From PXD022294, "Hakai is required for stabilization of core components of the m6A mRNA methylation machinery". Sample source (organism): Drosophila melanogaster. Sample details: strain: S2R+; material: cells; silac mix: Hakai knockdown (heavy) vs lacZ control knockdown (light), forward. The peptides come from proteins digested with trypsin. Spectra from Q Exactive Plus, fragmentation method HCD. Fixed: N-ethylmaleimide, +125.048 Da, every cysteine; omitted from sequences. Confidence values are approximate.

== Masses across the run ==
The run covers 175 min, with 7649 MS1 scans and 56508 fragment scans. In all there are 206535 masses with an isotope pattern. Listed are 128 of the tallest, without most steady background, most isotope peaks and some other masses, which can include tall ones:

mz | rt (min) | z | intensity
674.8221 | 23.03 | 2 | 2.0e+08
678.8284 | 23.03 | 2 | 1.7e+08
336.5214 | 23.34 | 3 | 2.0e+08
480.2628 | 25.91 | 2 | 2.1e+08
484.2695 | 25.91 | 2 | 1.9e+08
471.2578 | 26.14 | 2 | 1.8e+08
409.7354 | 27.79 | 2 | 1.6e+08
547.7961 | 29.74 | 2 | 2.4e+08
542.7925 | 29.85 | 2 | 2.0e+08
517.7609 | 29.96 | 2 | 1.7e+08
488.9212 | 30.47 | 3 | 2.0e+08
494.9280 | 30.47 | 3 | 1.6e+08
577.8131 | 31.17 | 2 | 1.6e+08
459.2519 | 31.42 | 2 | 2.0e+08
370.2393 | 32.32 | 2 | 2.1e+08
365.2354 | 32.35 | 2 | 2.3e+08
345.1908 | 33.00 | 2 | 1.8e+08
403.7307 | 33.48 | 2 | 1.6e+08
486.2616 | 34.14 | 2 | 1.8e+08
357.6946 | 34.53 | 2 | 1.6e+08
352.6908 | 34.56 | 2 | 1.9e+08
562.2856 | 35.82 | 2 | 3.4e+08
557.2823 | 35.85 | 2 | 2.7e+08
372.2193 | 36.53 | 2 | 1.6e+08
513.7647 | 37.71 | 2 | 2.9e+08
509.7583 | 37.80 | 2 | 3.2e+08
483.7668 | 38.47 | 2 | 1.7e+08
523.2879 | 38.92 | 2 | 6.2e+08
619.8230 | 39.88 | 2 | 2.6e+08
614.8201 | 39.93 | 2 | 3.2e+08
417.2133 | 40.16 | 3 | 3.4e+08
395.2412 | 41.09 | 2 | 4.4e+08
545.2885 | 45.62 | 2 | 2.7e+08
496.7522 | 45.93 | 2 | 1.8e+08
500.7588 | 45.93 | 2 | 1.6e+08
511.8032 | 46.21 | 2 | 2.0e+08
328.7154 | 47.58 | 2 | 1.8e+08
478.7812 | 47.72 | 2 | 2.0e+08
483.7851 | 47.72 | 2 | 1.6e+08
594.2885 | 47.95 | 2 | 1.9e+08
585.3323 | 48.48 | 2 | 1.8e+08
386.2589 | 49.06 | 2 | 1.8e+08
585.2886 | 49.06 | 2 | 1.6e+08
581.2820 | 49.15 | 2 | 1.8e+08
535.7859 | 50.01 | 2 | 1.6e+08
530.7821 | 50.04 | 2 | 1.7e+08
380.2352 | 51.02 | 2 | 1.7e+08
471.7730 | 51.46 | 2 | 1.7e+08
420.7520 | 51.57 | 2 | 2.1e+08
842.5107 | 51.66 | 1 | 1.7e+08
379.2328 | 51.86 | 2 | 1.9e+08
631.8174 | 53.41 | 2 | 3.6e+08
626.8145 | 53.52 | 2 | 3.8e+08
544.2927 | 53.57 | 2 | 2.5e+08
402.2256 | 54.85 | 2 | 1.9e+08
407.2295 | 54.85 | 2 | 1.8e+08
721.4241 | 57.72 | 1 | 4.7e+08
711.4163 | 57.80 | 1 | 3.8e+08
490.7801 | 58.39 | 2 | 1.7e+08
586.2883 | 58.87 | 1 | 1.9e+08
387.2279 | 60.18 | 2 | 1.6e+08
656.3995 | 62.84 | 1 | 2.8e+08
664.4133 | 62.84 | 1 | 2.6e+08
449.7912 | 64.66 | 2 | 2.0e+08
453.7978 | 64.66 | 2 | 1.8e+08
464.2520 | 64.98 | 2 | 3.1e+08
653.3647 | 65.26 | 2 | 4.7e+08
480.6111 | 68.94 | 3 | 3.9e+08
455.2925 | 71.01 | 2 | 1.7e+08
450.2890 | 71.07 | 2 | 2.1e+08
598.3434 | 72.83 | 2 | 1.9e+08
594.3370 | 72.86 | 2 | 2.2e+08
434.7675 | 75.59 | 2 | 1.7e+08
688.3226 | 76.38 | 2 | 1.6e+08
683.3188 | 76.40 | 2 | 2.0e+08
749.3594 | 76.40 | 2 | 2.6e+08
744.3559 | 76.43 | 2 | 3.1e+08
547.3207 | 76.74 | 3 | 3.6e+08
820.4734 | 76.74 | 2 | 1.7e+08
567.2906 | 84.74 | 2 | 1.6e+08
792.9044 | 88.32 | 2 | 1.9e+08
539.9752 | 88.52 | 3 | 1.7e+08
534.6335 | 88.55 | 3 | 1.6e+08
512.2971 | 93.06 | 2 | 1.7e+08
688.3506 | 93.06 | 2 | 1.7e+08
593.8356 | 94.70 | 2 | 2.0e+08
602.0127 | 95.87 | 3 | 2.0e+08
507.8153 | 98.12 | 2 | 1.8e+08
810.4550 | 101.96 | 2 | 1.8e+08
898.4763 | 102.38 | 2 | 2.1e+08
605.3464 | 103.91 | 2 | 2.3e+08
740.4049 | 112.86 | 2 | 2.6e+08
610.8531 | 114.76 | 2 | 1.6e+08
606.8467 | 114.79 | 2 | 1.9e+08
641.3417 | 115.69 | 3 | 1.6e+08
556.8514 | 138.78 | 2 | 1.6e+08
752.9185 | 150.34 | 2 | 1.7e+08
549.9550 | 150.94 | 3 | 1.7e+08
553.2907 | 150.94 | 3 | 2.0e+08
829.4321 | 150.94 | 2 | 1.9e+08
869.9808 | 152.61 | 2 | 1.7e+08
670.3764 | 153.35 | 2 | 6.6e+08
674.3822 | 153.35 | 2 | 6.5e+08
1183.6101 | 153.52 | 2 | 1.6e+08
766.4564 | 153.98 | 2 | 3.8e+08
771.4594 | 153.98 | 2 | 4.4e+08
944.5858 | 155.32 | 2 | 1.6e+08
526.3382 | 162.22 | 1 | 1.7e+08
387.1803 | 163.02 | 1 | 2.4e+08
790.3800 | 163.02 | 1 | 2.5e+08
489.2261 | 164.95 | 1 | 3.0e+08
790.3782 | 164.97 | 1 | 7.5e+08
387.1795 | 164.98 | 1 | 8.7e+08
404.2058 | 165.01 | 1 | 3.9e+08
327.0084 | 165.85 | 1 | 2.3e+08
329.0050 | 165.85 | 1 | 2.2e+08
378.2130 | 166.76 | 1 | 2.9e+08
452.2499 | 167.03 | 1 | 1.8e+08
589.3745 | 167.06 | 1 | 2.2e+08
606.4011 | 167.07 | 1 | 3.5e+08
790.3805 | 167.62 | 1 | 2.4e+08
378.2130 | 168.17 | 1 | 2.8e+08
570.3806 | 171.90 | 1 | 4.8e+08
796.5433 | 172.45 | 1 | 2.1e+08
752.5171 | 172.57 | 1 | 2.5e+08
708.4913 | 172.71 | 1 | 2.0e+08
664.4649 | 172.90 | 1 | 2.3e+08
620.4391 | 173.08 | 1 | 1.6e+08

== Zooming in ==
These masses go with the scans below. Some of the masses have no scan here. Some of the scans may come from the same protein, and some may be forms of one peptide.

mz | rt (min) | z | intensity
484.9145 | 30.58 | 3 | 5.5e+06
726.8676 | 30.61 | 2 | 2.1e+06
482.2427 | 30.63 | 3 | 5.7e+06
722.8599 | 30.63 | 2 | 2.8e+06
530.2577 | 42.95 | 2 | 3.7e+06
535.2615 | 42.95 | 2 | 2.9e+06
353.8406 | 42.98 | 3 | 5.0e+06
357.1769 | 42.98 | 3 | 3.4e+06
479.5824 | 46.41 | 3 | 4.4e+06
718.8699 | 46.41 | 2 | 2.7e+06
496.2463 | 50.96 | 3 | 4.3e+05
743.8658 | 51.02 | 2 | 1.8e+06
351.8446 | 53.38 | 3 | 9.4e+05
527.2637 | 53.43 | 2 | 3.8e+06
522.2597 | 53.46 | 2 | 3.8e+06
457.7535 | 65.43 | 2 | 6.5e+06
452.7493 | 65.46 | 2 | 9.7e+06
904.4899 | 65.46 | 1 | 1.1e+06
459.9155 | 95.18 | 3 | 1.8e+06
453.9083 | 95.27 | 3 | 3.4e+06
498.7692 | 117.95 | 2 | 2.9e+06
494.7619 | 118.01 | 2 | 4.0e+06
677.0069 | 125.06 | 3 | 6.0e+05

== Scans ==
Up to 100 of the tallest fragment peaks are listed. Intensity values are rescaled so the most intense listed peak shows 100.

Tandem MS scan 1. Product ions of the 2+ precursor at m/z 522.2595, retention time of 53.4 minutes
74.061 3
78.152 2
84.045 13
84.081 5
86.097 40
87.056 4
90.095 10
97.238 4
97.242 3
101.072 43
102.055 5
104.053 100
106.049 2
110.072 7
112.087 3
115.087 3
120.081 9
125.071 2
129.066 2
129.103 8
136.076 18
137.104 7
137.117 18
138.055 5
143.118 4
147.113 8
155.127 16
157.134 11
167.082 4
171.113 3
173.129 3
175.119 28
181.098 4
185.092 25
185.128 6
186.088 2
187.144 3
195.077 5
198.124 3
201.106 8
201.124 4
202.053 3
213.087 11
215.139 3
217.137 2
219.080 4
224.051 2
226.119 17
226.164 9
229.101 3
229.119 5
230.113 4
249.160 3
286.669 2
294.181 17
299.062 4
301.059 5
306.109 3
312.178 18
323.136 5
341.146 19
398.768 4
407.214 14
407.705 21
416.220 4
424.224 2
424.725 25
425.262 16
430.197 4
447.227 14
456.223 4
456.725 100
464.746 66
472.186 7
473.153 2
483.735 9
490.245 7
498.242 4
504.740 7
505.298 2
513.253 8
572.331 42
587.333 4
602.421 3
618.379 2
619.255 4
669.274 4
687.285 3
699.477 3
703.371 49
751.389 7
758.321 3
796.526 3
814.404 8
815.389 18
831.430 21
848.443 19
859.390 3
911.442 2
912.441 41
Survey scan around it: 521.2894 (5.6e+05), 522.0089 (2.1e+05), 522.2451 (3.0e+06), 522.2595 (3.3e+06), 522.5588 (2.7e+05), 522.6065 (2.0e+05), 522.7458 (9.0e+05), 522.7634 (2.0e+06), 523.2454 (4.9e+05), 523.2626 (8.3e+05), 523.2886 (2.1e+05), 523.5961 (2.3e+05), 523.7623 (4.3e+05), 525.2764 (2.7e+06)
Call: DPQMFIHR 0.99
Matched peaks: 175.12 (y1), 312.18 (y2), 425.26 (y3), 572.33 (y4), 286.67 (y4^2), 703.37 (y5), 831.43 (y6), 416.22 (y6^2), 464.75 (y7^2), 213.09 (b2), 341.15 (b3), 472.19 (b4), 619.26 (b5), 814.40 (y6-NH3), 407.71 (y6-NH3^2), 195.08 (b2-H2O), 323.14 (b3-H2O), 185.09 (a2), 513.25 (p-H2O^2), 198.12 (PQ-CO internal), 226.12 (PQ internal), 84.05 (immonium Q-NH3), 86.10 (immonium L/I), 101.07 (immonium Q), 104.05 (immonium M), 110.07 (immonium H), 112.09 (immonium R-NH3), 120.08 (immonium F)

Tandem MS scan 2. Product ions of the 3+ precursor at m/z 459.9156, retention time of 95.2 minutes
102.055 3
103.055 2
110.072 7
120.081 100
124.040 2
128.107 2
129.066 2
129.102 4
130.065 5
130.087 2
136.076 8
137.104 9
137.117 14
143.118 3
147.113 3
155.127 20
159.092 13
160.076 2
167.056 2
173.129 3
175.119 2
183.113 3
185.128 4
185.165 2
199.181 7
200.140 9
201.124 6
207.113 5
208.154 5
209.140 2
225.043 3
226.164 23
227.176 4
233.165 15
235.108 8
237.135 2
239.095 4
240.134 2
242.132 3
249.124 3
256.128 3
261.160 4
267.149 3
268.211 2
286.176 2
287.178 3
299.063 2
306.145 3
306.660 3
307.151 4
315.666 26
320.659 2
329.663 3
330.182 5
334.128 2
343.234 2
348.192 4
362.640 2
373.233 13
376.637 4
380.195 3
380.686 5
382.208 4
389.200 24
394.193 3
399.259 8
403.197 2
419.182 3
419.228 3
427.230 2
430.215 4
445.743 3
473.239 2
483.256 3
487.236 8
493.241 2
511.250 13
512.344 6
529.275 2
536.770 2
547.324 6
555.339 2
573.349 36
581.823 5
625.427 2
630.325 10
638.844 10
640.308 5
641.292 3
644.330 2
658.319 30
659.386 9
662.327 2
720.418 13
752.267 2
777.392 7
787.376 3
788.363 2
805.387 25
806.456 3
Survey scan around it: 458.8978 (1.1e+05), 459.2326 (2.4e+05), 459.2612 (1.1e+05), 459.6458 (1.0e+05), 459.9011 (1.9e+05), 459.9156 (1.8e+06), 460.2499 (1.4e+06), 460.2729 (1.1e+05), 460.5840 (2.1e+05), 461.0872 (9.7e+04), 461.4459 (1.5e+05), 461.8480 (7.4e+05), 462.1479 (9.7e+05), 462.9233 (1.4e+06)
Call: TNR(+10)EFFLSFAK(+8) 0.99
Matched peaks: 155.13 (y1), 226.16 (y2), 373.23 (y3), 573.35 (y5), 287.18 (y5^2), 720.42 (y6), 581.82 (y9^2), 638.84 (y10^2), 382.21 (b3), 511.25 (b4), 256.13 (b4^2), 658.32 (b5), 329.66 (b5^2), 805.39 (b6), 403.20 (b6^2), 137.12 (y1-H2O), 208.15 (y2-H2O), 209.14 (y2-NH3), 555.34 (y5-H2O), 630.33 (y10-NH3^2), 493.24 (b4-H2O), 640.31 (b5-H2O), 641.29 (b5-NH3), 320.66 (b5-H2O^2), 787.38 (b6-H2O), 788.36 (b6-NH3), 394.19 (b6-H2O^2), 483.26 (a4), 777.39 (a6), 173.13 (LS-CO internal), 183.11 (LS-H2O internal), 201.12 (LS internal), 207.11 (SF-CO internal), 233.17 (FL-CO internal), 235.11 (SF internal), 261.16 (FL internal), 306.15 (SFA internal), 330.18 (FLS-H2O internal), 348.19 (FLS internal), 419.23 (LSFA internal), 102.06 (immonium E), 120.08 (immonium F)

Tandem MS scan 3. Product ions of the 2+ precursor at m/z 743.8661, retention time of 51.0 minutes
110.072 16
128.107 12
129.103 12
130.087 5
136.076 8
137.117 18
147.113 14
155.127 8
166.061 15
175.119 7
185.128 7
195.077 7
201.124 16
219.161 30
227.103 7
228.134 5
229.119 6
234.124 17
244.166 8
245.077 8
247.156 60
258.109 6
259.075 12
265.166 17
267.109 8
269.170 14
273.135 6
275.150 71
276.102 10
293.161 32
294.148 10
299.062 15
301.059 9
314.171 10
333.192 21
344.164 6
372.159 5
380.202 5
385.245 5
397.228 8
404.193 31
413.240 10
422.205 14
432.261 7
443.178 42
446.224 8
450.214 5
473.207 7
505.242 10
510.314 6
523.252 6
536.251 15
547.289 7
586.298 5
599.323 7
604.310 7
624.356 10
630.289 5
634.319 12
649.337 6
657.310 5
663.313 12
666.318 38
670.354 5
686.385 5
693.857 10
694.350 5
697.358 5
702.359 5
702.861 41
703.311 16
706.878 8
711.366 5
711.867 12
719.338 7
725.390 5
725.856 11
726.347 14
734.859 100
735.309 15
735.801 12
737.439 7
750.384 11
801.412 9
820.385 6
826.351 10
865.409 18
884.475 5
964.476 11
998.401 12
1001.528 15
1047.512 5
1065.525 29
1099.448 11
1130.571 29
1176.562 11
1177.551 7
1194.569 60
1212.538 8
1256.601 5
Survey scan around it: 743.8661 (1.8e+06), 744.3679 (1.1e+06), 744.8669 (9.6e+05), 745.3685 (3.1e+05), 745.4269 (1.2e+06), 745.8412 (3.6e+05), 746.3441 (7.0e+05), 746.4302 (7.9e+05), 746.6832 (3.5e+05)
Call: (ac)-IHETVDTINQM(ox)K 0.90
Matched peaks: 147.11 (y1), 294.15 (y2), 536.25 (y4), 649.34 (y5), 750.38 (y6), 865.41 (y7), 964.48 (y8), 1194.57 (y10), 666.32 (y11^2), 293.16 (b2), 422.21 (b3), 523.25 (b4), 1065.53 (b9), 129.10 (y1-H2O), 130.09 (y1-NH3), 686.39 (y6-CH4SO), 801.41 (y7-CH4SO), 1001.53 (y9-CH4SO), 1130.57 (y10-CH4SO), 1177.55 (y10-NH3), 634.32 (y11-CH4SO^2), 657.31 (y11-H2O^2), 275.15 (b2-H2O), 404.19 (b3-H2O), 505.24 (b4-H2O), 604.31 (b5-H2O), 719.34 (b6-H2O), 820.39 (b7-H2O), 1047.51 (b9-H2O), 1176.56 (b10-NH3), 128.11 (a1), 265.17 (a2), 711.87 (p-CH4SO^2), 734.86 (p-H2O^2), 201.12 (TV internal), 228.13 (IN internal), 267.11 (HE internal), 276.10 (QM(ox) internal), 110.07 (immonium H)

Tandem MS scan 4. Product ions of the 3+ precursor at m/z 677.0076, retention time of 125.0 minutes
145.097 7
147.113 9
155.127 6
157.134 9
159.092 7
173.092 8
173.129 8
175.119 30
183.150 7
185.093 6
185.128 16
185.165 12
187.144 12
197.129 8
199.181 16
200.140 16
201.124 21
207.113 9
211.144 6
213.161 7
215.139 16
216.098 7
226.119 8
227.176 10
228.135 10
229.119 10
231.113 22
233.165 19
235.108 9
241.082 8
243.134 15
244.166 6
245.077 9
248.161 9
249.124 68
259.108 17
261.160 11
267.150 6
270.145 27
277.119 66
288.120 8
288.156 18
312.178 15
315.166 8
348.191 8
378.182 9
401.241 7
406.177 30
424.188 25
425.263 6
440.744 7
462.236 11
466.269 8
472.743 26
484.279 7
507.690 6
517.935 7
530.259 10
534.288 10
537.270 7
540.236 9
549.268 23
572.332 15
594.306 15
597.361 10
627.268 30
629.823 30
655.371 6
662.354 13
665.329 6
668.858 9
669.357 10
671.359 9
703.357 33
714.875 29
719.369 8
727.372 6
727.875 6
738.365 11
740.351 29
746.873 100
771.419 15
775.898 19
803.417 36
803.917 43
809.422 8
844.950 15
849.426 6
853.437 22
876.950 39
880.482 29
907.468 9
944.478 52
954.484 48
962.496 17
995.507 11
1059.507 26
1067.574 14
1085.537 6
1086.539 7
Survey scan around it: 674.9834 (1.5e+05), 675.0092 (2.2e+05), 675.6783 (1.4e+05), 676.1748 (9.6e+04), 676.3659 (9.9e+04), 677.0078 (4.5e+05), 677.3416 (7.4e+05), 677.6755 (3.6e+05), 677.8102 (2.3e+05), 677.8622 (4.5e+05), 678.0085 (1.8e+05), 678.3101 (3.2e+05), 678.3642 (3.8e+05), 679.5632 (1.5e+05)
Relative to scan 1, the neutral mass is about 985.50 Da heavier. The peaks in common include that scan's y1, y2, y3 and y4.
Call: EFFLSFAKDPQM(ox)FIHR 0.99
Matched peaks: 175.12 (y1), 312.18 (y2), 425.26 (y3), 572.33 (y4), 719.37 (y5), 944.48 (y7), 472.74 (y7^2), 1059.51 (y8), 530.26 (y8^2), 594.31 (y9^2), 629.82 (y10^2), 703.36 (y11^2), 746.87 (y12^2), 803.42 (y13^2), 876.95 (y14^2), 277.12 (b2), 424.19 (b3), 537.27 (b4), 1085.54 (b9), 655.37 (y5-CH4SO), 880.48 (y7-CH4SO), 440.74 (y7-CH4SO^2), 995.51 (y8-CH4SO), 671.36 (y11-CH4SO^2), 714.88 (y12-CH4SO^2), 738.37 (y12-NH3^2), 771.42 (y13-CH4SO^2), 844.95 (y14-CH4SO^2), 259.11 (b2-H2O), 406.18 (b3-H2O), 249.12 (a2), 173.13 (LS-CO internal), 200.14 (AK internal), 201.12 (LS internal), 207.11 (SF-CO internal), 226.12 (PQ internal), 233.17 (FL-CO internal), 235.11 (SF internal), 261.16 (FL internal), 315.17 (AKD internal), 348.19 (FLS internal), 462.24 (FAKD internal), 803.92 (y13^2 isotope), 1086.54 (b9 isotope)

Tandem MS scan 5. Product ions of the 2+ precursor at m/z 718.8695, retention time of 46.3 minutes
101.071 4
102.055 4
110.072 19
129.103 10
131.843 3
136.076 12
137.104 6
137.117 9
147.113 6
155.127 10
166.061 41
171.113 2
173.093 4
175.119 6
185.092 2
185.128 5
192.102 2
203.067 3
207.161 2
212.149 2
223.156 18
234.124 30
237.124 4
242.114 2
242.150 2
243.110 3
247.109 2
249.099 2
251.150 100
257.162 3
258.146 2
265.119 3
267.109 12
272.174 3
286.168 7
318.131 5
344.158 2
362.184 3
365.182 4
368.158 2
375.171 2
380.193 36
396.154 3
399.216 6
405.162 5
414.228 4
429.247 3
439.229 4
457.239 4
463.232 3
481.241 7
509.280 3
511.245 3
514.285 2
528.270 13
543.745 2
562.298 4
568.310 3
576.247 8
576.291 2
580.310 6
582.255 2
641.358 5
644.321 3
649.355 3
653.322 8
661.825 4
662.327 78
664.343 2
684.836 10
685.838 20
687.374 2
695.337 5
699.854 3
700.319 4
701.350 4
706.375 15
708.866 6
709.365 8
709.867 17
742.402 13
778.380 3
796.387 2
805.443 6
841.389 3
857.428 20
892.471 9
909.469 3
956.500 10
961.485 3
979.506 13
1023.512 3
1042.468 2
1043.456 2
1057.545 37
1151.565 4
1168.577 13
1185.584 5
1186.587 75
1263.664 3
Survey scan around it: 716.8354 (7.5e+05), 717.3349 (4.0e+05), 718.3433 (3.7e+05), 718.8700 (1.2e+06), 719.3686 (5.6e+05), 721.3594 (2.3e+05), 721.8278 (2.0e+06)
Call: IHETVDTINQMK(+8) 0.99
Matched peaks: 155.13 (y1), 286.17 (y2), 414.23 (y3), 528.27 (y4), 641.36 (y5), 742.40 (y6), 857.43 (y7), 956.50 (y8), 1057.55 (y9), 1186.59 (y10), 662.33 (y11^2), 251.15 (b2), 380.19 (b3), 481.24 (b4), 580.31 (b5), 695.34 (b6), 796.39 (b7), 909.47 (b8), 1023.51 (b9), 1151.57 (b10), 576.29 (b10^2), 137.12 (y1-H2O), 511.25 (y4-NH3), 1168.58 (y10-H2O), 653.32 (y11-H2O^2), 362.18 (b3-H2O), 463.23 (b4-H2O), 562.30 (b5-H2O), 778.38 (b7-H2O), 223.16 (a2), 709.87 (p-H2O^2), 243.11 (NQ internal), 249.10 (HE-H2O internal), 267.11 (HE internal), 368.16 (HET internal), 457.24 (TINQ internal), 101.07 (immonium Q), 102.06 (immonium E), 110.07 (immonium H)

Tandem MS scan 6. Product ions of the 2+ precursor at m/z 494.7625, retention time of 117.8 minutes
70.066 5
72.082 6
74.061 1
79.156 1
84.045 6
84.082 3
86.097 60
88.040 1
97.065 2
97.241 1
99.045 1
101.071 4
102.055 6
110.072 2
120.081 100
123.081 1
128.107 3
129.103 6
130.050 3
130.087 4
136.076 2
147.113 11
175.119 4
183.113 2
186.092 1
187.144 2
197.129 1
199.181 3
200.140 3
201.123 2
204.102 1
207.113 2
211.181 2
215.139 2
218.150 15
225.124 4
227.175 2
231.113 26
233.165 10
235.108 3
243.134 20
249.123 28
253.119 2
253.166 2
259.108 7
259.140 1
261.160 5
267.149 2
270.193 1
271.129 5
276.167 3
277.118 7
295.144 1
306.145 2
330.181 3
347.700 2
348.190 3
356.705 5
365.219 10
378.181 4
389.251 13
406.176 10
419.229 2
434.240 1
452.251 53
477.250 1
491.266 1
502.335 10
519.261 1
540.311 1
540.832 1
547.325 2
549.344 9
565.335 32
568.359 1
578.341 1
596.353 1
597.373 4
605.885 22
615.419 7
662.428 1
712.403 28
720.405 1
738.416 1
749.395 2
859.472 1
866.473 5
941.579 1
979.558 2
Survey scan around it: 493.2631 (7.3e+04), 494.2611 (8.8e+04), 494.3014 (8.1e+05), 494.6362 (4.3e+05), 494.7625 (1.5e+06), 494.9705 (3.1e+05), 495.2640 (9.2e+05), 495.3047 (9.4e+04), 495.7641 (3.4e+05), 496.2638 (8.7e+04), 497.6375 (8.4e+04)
Call: EFFLSFAK 0.99
Matched peaks: 147.11 (y1), 218.15 (y2), 365.22 (y3), 452.25 (y4), 565.34 (y5), 712.40 (y6), 356.71 (y6^2), 859.47 (y7), 277.12 (b2), 129.10 (y1-H2O), 130.09 (y1-NH3), 200.14 (y2-H2O), 201.12 (y2-NH3), 348.19 (y3-NH3), 434.24 (y4-H2O), 547.33 (y5-H2O), 347.70 (y6-H2O^2), 259.11 (b2-H2O), 406.18 (b3-H2O), 519.26 (b4-H2O), 102.06 (a1), 249.12 (a2), 207.11 (SF-CO internal), 233.17 (FL-CO internal), 235.11 (SF internal), 261.16 (FL internal), 267.15 (FF-CO internal), 295.14 (FF internal), 306.15 (SFA internal), 419.23 (LSFA internal), 84.05 (immonium E-H2O), 84.08 (immonium K-NH3), 86.10 (immonium L/I), 120.08 (immonium F)

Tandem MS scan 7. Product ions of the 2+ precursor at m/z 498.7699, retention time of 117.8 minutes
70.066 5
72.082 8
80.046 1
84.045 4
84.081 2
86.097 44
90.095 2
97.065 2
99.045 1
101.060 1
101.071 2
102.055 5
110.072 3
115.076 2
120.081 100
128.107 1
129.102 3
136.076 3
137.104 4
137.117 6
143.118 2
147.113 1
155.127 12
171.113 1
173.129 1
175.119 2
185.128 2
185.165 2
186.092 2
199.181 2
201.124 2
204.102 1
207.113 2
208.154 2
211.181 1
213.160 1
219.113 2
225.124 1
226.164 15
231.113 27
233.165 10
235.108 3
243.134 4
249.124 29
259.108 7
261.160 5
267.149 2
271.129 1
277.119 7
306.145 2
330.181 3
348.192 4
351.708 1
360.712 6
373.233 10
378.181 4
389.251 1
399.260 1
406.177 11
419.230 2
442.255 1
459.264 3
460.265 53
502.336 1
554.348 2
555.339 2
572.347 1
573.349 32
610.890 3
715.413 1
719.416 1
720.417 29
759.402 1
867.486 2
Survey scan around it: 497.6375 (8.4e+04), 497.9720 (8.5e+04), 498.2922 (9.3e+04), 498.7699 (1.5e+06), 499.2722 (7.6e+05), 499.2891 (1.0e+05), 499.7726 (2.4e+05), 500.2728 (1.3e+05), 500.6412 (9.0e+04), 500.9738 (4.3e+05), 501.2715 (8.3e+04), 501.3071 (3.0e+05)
Against scan 6, the neutral mass is about 8.01 Da heavier. Recurring here: that scan's b2. Shifted by that mass: scan 6's y1 to 155.13, y2 to 226.16, y3 to 373.23, y4 to 460.27, y5 to 573.35.
Call: EFFLSFAK(+8) 0.99
Matched peaks: 155.13 (y1), 226.16 (y2), 373.23 (y3), 460.27 (y4), 573.35 (y5), 720.42 (y6), 360.71 (y6^2), 867.49 (y7), 277.12 (b2), 137.12 (y1-H2O), 208.15 (y2-H2O), 442.26 (y4-H2O), 555.34 (y5-H2O), 351.71 (y6-H2O^2), 259.11 (b2-H2O), 406.18 (b3-H2O), 102.06 (a1), 249.12 (a2), 173.13 (LS-CO internal), 201.12 (LS internal), 207.11 (SF-CO internal), 219.11 (FA internal), 233.17 (FL-CO internal), 235.11 (SF internal), 261.16 (FL internal), 306.15 (SFA internal), 330.18 (FLS-H2O internal), 348.19 (FLS internal), 419.23 (LSFA internal), 84.05 (immonium E-H2O), 86.10 (immonium L/I), 120.08 (immonium F)

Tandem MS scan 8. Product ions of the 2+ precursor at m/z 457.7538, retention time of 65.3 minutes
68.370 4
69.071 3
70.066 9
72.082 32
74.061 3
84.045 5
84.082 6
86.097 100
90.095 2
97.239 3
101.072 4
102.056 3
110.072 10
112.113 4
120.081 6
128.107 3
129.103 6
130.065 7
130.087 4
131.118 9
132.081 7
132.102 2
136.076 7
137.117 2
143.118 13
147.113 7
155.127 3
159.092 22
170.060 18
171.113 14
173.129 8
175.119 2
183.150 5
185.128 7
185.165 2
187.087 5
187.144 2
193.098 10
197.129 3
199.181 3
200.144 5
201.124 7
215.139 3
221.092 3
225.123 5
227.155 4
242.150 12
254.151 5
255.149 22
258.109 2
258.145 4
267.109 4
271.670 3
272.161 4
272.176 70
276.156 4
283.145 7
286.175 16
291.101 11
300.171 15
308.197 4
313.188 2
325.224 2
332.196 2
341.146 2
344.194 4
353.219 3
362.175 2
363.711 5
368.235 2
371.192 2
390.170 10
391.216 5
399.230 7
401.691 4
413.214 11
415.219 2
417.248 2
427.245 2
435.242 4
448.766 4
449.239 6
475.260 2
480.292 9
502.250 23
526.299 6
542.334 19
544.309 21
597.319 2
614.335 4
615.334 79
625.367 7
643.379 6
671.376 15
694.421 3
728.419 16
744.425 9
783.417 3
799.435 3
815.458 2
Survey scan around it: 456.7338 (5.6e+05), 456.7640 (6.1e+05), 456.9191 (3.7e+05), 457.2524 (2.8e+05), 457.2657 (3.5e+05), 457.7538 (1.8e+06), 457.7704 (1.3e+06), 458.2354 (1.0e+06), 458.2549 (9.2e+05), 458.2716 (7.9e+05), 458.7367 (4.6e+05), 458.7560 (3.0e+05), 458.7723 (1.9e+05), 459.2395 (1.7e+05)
Call: WIISETR(+10) 0.99
Matched peaks: 185.13 (y1), 286.18 (y2), 415.22 (y3), 502.25 (y4), 615.33 (y5), 728.42 (y6), 300.17 (b2), 597.32 (y5-H2O), 272.18 (a2), 449.24 (p-NH3^2), 173.13 (IS-CO internal), 201.12 (IS internal), 74.06 (immonium T), 84.05 (immonium E-H2O), 86.10 (immonium L/I), 102.06 (immonium E), 159.09 (immonium W)

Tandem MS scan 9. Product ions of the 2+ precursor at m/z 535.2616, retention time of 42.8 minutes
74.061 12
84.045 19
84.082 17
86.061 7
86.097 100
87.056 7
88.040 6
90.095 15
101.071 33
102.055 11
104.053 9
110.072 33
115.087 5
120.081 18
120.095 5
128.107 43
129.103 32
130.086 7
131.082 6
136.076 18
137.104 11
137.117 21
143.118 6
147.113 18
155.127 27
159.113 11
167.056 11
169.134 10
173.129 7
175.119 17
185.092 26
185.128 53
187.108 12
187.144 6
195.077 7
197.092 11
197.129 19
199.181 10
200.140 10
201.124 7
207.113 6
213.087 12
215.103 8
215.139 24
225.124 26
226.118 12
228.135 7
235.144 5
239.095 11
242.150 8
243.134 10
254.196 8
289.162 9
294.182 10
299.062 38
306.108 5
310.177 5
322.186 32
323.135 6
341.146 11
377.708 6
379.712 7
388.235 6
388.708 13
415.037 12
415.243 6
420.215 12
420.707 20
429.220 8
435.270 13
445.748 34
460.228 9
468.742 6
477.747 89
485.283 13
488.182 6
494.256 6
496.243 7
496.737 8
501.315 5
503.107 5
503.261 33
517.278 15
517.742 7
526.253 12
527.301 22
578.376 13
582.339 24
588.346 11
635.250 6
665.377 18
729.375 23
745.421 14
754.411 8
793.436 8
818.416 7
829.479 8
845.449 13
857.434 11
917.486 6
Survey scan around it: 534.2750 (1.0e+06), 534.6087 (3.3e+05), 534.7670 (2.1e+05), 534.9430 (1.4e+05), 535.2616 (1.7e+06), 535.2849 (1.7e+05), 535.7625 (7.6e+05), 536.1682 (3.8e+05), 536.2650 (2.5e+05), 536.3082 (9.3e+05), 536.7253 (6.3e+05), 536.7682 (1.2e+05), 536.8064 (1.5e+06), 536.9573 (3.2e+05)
Compared with scan 1, the neutral mass is about 26.00 Da heavier. Shared peaks include that scan's b2 and b3. Shifted by that mass, divided by the ion's charge: scan 1's y5 to 729.38, y6 to 857.43, y6^2 to 429.22, y7^2 to 477.75.
Call: DPQM(ox)FIHR(+10) 0.99
Matched peaks: 185.13 (y1), 322.19 (y2), 435.27 (y3), 582.34 (y4), 729.38 (y5), 857.43 (y6), 429.22 (y6^2), 477.75 (y7^2), 213.09 (b2), 341.15 (b3), 488.18 (b4), 635.25 (b5), 665.38 (y5-CH4SO), 793.44 (y6-CH4SO), 420.71 (y6-NH3^2), 445.75 (y7-CH4SO^2), 195.08 (b2-H2O), 323.14 (b3-H2O), 88.04 (a1), 185.09 (a2), 503.26 (p-CH4SO^2), 526.25 (p-H2O^2), 84.05 (immonium Q-NH3), 86.10 (immonium L/I), 101.07 (immonium Q), 104.05 (immonium M), 110.07 (immonium H), 120.08 (immonium F)

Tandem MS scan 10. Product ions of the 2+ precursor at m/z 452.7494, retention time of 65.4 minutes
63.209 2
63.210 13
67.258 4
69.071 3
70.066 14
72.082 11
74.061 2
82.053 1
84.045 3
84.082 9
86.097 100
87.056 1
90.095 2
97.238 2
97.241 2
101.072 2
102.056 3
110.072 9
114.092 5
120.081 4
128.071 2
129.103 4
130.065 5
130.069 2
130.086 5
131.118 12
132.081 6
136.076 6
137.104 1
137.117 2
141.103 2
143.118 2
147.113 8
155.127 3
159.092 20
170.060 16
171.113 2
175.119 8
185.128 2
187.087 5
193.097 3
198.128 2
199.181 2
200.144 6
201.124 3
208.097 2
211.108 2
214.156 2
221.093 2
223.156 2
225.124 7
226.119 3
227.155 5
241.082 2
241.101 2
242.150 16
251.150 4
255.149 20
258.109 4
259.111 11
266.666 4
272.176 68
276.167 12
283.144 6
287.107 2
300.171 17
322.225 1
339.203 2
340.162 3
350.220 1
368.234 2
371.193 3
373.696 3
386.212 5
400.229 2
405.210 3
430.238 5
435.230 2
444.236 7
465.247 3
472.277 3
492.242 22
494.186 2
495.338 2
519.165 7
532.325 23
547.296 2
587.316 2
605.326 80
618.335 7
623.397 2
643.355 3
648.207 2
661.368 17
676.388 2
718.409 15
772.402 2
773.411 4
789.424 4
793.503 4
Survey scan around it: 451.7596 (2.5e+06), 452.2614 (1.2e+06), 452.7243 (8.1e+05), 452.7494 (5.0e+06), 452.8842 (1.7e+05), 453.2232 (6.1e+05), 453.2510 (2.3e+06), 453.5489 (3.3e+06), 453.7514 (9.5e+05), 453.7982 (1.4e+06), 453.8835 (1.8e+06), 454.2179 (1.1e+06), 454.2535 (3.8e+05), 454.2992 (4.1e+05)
Relative to scan 8, this peptide measures about 10.01 Da lighter. The peaks in common include scan 8's b2. Moved by the same mass: that scan's y1 to 175.12, y2 to 276.17, y3 to 405.21, y4 to 492.24, y5 to 605.33.
Call: WIISETR 0.99
Matched peaks: 175.12 (y1), 276.17 (y2), 405.21 (y3), 492.24 (y4), 605.33 (y5), 718.41 (y6), 300.17 (b2), 587.32 (y5-H2O), 272.18 (a2), 444.24 (p-NH3^2), 201.12 (IS internal), 74.06 (immonium T), 84.05 (immonium E-H2O), 86.10 (immonium L/I), 102.06 (immonium E), 159.09 (immonium W)

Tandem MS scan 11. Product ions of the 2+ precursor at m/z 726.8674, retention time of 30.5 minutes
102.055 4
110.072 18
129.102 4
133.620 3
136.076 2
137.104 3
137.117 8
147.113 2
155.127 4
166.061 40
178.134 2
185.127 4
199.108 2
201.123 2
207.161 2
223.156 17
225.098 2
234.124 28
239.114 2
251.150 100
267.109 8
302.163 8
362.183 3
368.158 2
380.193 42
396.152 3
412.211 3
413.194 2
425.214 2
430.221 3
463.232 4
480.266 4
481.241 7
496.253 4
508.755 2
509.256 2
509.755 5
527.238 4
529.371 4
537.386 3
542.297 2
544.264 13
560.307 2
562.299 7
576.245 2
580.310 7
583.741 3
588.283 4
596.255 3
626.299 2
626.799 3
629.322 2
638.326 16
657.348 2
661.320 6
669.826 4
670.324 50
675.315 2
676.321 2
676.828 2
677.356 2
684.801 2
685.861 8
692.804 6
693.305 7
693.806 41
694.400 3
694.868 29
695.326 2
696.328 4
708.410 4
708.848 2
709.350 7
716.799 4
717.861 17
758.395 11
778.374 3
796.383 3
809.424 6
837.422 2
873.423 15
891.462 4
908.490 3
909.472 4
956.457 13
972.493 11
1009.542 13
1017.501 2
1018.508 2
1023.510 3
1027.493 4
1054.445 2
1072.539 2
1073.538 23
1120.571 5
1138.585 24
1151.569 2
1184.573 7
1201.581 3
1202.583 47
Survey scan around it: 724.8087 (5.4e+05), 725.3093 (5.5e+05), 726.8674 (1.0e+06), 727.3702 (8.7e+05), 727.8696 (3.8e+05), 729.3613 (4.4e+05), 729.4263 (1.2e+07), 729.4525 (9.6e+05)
Compared with scan 5, this peptide measures about 16.00 Da heavier. Recurring here: that scan's b3, b4, b5, b7, b8, b9, b10 and y1. Shifted by that mass: that scan's y2 to 302.16, y3 to 430.22, y4 to 544.26, y5 to 657.35, y6 to 758.40.
Call: IHETVDTINQM(ox)K(+8) 0.99
Matched peaks: 155.13 (y1), 302.16 (y2), 430.22 (y3), 544.26 (y4), 657.35 (y5), 758.40 (y6), 873.42 (y7), 972.49 (y8), 1073.54 (y9), 1202.58 (y10), 670.32 (y11^2), 251.15 (b2), 380.19 (b3), 481.24 (b4), 580.31 (b5), 796.38 (b7), 909.47 (b8), 1023.51 (b9), 1151.57 (b10), 137.12 (y1-H2O), 412.21 (y3-H2O), 413.19 (y3-NH3), 480.27 (y4-CH4SO), 527.24 (y4-NH3), 694.40 (y6-CH4SO), 809.42 (y7-CH4SO), 908.49 (y8-CH4SO), 1009.54 (y9-CH4SO), 1138.59 (y10-CH4SO), 1184.57 (y10-H2O), 638.33 (y11-CH4SO^2), 661.32 (y11-H2O^2), 362.18 (b3-H2O), 463.23 (b4-H2O), 562.30 (b5-H2O), 778.37 (b7-H2O), 891.46 (b8-H2O), 223.16 (a2), 694.87 (p-CH4SO^2), 717.86 (p-H2O^2), 201.12 (TV internal), 239.11 (HE-CO internal), 267.11 (HE internal), 368.16 (HET internal), 102.06 (immonium E), 110.07 (immonium H)

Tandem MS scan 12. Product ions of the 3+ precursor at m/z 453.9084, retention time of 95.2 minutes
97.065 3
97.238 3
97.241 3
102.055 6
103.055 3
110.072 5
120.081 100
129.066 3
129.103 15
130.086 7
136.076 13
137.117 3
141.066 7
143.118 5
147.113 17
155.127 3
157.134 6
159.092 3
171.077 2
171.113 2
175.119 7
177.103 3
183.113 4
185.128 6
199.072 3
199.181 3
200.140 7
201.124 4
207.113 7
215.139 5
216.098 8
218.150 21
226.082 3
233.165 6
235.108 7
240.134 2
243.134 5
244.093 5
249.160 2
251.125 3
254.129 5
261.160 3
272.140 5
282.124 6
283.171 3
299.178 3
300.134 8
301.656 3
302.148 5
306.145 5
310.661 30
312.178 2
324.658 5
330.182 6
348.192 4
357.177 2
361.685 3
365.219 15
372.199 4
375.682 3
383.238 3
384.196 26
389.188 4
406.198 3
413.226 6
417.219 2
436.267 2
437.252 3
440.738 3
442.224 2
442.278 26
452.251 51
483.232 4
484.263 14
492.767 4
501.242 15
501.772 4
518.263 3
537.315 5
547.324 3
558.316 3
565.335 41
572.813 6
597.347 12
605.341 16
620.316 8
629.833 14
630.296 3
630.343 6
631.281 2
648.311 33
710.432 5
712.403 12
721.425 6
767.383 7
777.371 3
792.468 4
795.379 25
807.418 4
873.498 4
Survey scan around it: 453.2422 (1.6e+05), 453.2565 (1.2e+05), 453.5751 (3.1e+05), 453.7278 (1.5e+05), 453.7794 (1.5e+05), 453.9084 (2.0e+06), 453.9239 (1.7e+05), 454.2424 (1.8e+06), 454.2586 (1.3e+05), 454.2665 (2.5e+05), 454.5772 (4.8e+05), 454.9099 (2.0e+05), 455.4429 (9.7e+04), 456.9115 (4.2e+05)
Compared with scan 6, this peptide measures about 371.19 Da heavier. Shared peaks include scan 6's y1, y2, y3, y4, y5 and y6. Moved by the same mass: scan 6's b2 to 648.31 (b5 here).
Call: TNREFFLSFAK 0.99
Matched peaks: 147.11 (y1), 218.15 (y2), 365.22 (y3), 183.11 (y3^2), 452.25 (y4), 565.34 (y5), 283.17 (y5^2), 712.40 (y6), 572.81 (y9^2), 629.83 (y10^2), 216.10 (b2), 372.20 (b3), 501.24 (b4), 251.13 (b4^2), 648.31 (b5), 324.66 (b5^2), 795.38 (b6), 129.10 (y1-H2O), 130.09 (y1-NH3), 200.14 (y2-H2O), 201.12 (y2-NH3), 348.19 (y3-NH3), 547.32 (y5-H2O), 199.07 (b2-NH3), 483.23 (b4-H2O), 630.30 (b5-H2O), 631.28 (b5-NH3), 777.37 (b6-H2O), 389.19 (b6-H2O^2), 620.32 (a5), 767.38 (a6), 207.11 (SF-CO internal), 233.17 (FL-CO internal), 235.11 (SF internal), 261.16 (FL internal), 306.15 (SFA internal), 102.06 (immonium E), 120.08 (immonium F)

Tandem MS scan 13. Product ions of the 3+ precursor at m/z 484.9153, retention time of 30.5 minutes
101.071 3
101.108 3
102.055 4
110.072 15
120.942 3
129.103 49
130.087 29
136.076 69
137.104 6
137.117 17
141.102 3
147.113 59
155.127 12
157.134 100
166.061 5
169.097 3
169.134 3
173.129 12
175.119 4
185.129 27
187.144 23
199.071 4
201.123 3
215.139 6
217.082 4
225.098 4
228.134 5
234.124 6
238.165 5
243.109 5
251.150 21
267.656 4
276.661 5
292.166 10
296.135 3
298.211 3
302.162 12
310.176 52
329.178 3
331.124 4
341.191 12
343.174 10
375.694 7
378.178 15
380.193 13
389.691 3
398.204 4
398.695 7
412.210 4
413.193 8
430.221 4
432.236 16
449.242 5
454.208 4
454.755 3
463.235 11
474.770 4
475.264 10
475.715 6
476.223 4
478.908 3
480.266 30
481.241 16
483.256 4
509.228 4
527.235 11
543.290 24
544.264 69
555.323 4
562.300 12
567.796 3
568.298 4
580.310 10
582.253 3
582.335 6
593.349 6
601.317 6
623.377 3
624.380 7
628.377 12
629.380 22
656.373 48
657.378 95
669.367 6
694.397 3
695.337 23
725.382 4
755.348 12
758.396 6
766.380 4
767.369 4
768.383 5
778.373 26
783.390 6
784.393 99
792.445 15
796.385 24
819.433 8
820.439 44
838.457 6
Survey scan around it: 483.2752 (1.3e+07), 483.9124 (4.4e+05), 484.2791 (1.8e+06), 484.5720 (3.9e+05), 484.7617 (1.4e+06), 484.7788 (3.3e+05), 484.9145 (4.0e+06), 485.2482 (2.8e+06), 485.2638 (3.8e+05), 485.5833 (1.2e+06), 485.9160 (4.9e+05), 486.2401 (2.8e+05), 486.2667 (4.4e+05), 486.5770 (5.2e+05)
The same neutral mass as scan 11, in a different charge state and at about the same time. Shared peaks include that scan's b4, b5, b7, y1, y2, y3, y4 and y6.
Call: IHETVDTINQM(ox)K(+8) 0.99
Matched peaks: 155.13 (y1), 302.16 (y2), 430.22 (y3), 544.26 (y4), 329.18 (y5^2), 758.40 (y6), 251.15 (b2), 380.19 (b3), 481.24 (b4), 580.31 (b5), 695.34 (b6), 796.39 (b7), 398.70 (b7^2), 137.12 (y1-H2O), 238.17 (y2-CH4SO), 412.21 (y3-H2O), 413.19 (y3-NH3), 480.27 (y4-CH4SO), 527.24 (y4-NH3), 593.35 (y5-CH4SO), 694.40 (y6-CH4SO), 463.24 (b4-H2O), 562.30 (b5-H2O), 778.37 (b7-H2O), 389.69 (b7-H2O^2), 478.91 (p-H2O^3), 101.07 (immonium Q), 102.06 (immonium E), 110.07 (immonium H)

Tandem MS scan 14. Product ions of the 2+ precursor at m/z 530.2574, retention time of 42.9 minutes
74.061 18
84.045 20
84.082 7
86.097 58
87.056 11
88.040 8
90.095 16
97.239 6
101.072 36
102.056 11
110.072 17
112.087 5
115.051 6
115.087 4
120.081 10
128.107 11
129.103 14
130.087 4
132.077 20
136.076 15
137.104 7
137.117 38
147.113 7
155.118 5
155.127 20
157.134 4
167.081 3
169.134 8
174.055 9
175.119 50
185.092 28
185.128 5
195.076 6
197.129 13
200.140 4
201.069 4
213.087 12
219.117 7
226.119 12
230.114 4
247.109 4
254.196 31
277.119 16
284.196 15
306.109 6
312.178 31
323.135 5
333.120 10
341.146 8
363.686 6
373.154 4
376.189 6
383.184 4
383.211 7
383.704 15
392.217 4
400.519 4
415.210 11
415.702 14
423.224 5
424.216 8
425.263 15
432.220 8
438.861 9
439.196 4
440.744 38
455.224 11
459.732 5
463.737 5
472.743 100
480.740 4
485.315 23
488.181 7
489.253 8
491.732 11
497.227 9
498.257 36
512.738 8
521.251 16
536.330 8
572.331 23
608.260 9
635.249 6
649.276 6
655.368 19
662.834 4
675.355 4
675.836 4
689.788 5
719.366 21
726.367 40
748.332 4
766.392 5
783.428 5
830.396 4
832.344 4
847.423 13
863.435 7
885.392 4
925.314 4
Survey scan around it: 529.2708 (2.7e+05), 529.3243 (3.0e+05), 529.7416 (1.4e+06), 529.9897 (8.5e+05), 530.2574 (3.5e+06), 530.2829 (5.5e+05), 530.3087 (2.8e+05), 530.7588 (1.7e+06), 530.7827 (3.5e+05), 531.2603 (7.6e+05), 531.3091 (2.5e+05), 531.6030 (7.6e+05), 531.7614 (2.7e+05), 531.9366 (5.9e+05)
Against scan 9, this peptide measures about 10.01 Da lighter. The peaks in common include scan 9's b2, b3, b4 and b5. Shifted by that mass: that scan's y1 to 175.12, y2 to 312.18, y3 to 425.26, y4 to 572.33, y5 to 719.37.
Call: DPQM(ox)FIHR 0.99
Matched peaks: 175.12 (y1), 312.18 (y2), 425.26 (y3), 572.33 (y4), 719.37 (y5), 847.42 (y6), 424.22 (y6^2), 472.74 (y7^2), 213.09 (b2), 341.15 (b3), 488.18 (b4), 635.25 (b5), 748.33 (b6), 885.39 (b7), 655.37 (y5-CH4SO), 783.43 (y6-CH4SO), 830.40 (y6-NH3), 392.22 (y6-CH4SO^2), 415.70 (y6-NH3^2), 440.74 (y7-CH4SO^2), 195.08 (b2-H2O), 323.14 (b3-H2O), 88.04 (a1), 185.09 (a2), 498.26 (p-CH4SO^2), 521.25 (p-H2O^2), 373.15 (PQM(ox) internal), 84.05 (immonium Q-NH3), 86.10 (immonium L/I), 101.07 (immonium Q), 110.07 (immonium H), 112.09 (immonium R-NH3), 120.08 (immonium F)

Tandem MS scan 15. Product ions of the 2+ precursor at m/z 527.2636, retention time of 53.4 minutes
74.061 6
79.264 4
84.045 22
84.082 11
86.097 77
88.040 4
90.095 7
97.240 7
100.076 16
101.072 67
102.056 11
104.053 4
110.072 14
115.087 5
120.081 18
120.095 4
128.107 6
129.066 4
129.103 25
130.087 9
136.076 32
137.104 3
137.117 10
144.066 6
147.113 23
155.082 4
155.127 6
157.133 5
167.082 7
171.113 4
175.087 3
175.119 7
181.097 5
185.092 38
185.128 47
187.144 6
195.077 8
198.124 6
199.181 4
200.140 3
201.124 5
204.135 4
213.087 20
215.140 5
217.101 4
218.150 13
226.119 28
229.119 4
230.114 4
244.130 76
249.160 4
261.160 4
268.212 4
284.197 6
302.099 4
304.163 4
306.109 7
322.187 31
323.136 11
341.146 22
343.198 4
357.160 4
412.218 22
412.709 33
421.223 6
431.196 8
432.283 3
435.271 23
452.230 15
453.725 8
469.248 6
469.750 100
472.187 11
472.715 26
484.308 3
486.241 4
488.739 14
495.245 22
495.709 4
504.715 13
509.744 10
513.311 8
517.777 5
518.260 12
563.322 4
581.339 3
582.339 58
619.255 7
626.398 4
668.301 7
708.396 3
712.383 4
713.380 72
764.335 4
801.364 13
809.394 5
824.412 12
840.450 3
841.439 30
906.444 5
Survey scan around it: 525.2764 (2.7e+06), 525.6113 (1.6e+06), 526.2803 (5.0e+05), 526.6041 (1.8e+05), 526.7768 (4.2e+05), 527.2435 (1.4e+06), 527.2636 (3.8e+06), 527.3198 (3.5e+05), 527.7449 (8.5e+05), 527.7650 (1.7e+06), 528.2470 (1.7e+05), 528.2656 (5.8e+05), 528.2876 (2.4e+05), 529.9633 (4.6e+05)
Relative to scan 1, this peptide measures about 10.01 Da heavier. Recurring here: scan 1's b2, b3, b4 and b5. Moved by the same mass: scan 1's y1 to 185.13, y2 to 322.19, y3 to 435.27, y4 to 582.34, y5 to 713.38.
Call: DPQMFIHR(+10) 0.99
Matched peaks: 185.13 (y1), 322.19 (y2), 435.27 (y3), 582.34 (y4), 713.38 (y5), 841.44 (y6), 421.22 (y6^2), 469.75 (y7^2), 213.09 (b2), 341.15 (b3), 472.19 (b4), 619.26 (b5), 824.41 (y6-NH3), 412.71 (y6-NH3^2), 195.08 (b2-H2O), 323.14 (b3-H2O), 88.04 (a1), 185.09 (a2), 518.26 (p-H2O^2), 198.12 (PQ-CO internal), 226.12 (PQ internal), 261.16 (FI internal), 357.16 (PQM internal), 84.05 (immonium Q-NH3), 86.10 (immonium L/I), 101.07 (immonium Q), 104.05 (immonium M), 110.07 (immonium H), 120.08 (immonium F)

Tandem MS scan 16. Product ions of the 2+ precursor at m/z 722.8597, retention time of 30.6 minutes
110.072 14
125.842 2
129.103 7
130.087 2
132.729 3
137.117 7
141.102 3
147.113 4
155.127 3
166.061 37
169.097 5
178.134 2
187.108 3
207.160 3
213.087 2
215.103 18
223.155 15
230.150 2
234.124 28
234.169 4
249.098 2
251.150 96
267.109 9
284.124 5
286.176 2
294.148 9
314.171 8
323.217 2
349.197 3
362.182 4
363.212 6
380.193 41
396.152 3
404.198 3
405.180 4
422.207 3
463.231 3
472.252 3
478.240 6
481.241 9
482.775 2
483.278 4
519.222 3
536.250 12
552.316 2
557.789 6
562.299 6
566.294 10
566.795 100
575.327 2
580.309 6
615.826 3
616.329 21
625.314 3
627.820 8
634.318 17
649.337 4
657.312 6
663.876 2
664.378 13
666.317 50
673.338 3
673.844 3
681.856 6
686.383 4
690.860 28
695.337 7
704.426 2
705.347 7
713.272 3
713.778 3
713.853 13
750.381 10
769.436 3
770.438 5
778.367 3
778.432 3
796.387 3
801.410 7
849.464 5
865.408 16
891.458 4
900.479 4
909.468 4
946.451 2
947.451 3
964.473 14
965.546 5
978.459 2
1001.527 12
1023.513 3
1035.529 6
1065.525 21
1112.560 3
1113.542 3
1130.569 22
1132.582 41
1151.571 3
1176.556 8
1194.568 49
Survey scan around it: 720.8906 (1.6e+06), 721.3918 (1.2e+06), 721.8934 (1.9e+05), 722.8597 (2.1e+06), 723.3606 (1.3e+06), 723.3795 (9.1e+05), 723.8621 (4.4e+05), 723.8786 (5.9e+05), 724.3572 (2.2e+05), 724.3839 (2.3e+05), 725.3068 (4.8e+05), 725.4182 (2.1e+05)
Relative to scan 11, the neutral mass is about 8.02 Da lighter. Shared peaks include scan 11's b2, b3, b4, b5, b7, b8, b9 and b10. Moved by the same mass: that scan's y1 to 147.11, y2 to 294.15, y3 to 422.21, y4 to 536.25, y5 to 649.34.
Call: IHETVDTINQM(ox)K 0.99
Matched peaks: 147.11 (y1), 294.15 (y2), 422.21 (y3), 536.25 (y4), 649.34 (y5), 750.38 (y6), 865.41 (y7), 964.47 (y8), 1065.53 (y9), 1194.57 (y10), 666.32 (y11^2), 251.15 (b2), 380.19 (b3), 481.24 (b4), 580.31 (b5), 695.34 (b6), 796.39 (b7), 909.47 (b8), 1023.51 (b9), 1151.57 (b10), 129.10 (y1-H2O), 130.09 (y1-NH3), 230.15 (y2-CH4SO), 404.20 (y3-H2O), 405.18 (y3-NH3), 472.25 (y4-CH4SO), 519.22 (y4-NH3), 686.38 (y6-CH4SO), 801.41 (y7-CH4SO), 900.48 (y8-CH4SO), 947.45 (y8-NH3), 1001.53 (y9-CH4SO), 1130.57 (y10-CH4SO), 1176.56 (y10-H2O), 634.32 (y11-CH4SO^2), 657.31 (y11-H2O^2), 362.18 (b3-H2O), 463.23 (b4-H2O), 562.30 (b5-H2O), 778.37 (b7-H2O), 891.46 (b8-H2O), 223.16 (a2), 552.32 (a5), 690.86 (p-CH4SO^2), 713.85 (p-H2O^2), 187.11 (VD-CO internal), 215.10 (VD internal), 249.10 (HE-H2O internal), 267.11 (HE internal), 110.07 (immonium H)

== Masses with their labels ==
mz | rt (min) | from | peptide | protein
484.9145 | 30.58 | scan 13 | IHETVDTINQM(ox)K(+8) | Bap60
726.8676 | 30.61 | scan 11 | IHETVDTINQM(ox)K(+8) | Bap60
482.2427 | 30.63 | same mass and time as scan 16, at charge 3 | IHETVDTINQM(ox)K | Bap60
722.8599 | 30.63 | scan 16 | IHETVDTINQM(ox)K | Bap60
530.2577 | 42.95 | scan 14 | DPQM(ox)FIHR | Bap60
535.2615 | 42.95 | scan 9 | DPQM(ox)FIHR(+10) | Bap60
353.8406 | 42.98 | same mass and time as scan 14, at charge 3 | DPQM(ox)FIHR | Bap60
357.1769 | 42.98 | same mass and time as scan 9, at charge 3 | DPQM(ox)FIHR(+10) | Bap60
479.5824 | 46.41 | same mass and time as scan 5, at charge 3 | IHETVDTINQMK(+8) | Bap60
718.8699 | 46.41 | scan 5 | IHETVDTINQMK(+8) | Bap60
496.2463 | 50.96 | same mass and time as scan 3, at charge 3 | (ac)-IHETVDTINQM(ox)K | Bap60
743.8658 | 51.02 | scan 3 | (ac)-IHETVDTINQM(ox)K | Bap60
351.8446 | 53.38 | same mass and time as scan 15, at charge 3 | DPQMFIHR(+10) | Bap60
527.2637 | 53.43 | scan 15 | DPQMFIHR(+10) | Bap60
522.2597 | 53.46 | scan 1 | DPQMFIHR | Bap60
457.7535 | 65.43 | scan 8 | WIISETR(+10) | Bap60
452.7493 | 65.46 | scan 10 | WIISETR | Bap60
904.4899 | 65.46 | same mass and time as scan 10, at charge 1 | WIISETR | Bap60
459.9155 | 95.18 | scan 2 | TNR(+10)EFFLSFAK(+8) | Bap60
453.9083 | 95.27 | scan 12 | TNREFFLSFAK | Bap60
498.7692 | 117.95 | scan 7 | EFFLSFAK(+8) | Bap60
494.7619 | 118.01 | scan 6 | EFFLSFAK | Bap60
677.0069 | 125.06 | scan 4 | EFFLSFAKDPQM(ox)FIHR | Bap60

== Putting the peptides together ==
- Scans 1, 2, 3, 4, 5, 6, 7, 8, 9, 10, 11, 12, 13, 14, 15 and 16: 6 peptides of Brahma-associated protein of 60 kDa (Bap60, Q9VYG2). These scans cover residues 424-461 of its 515 residues.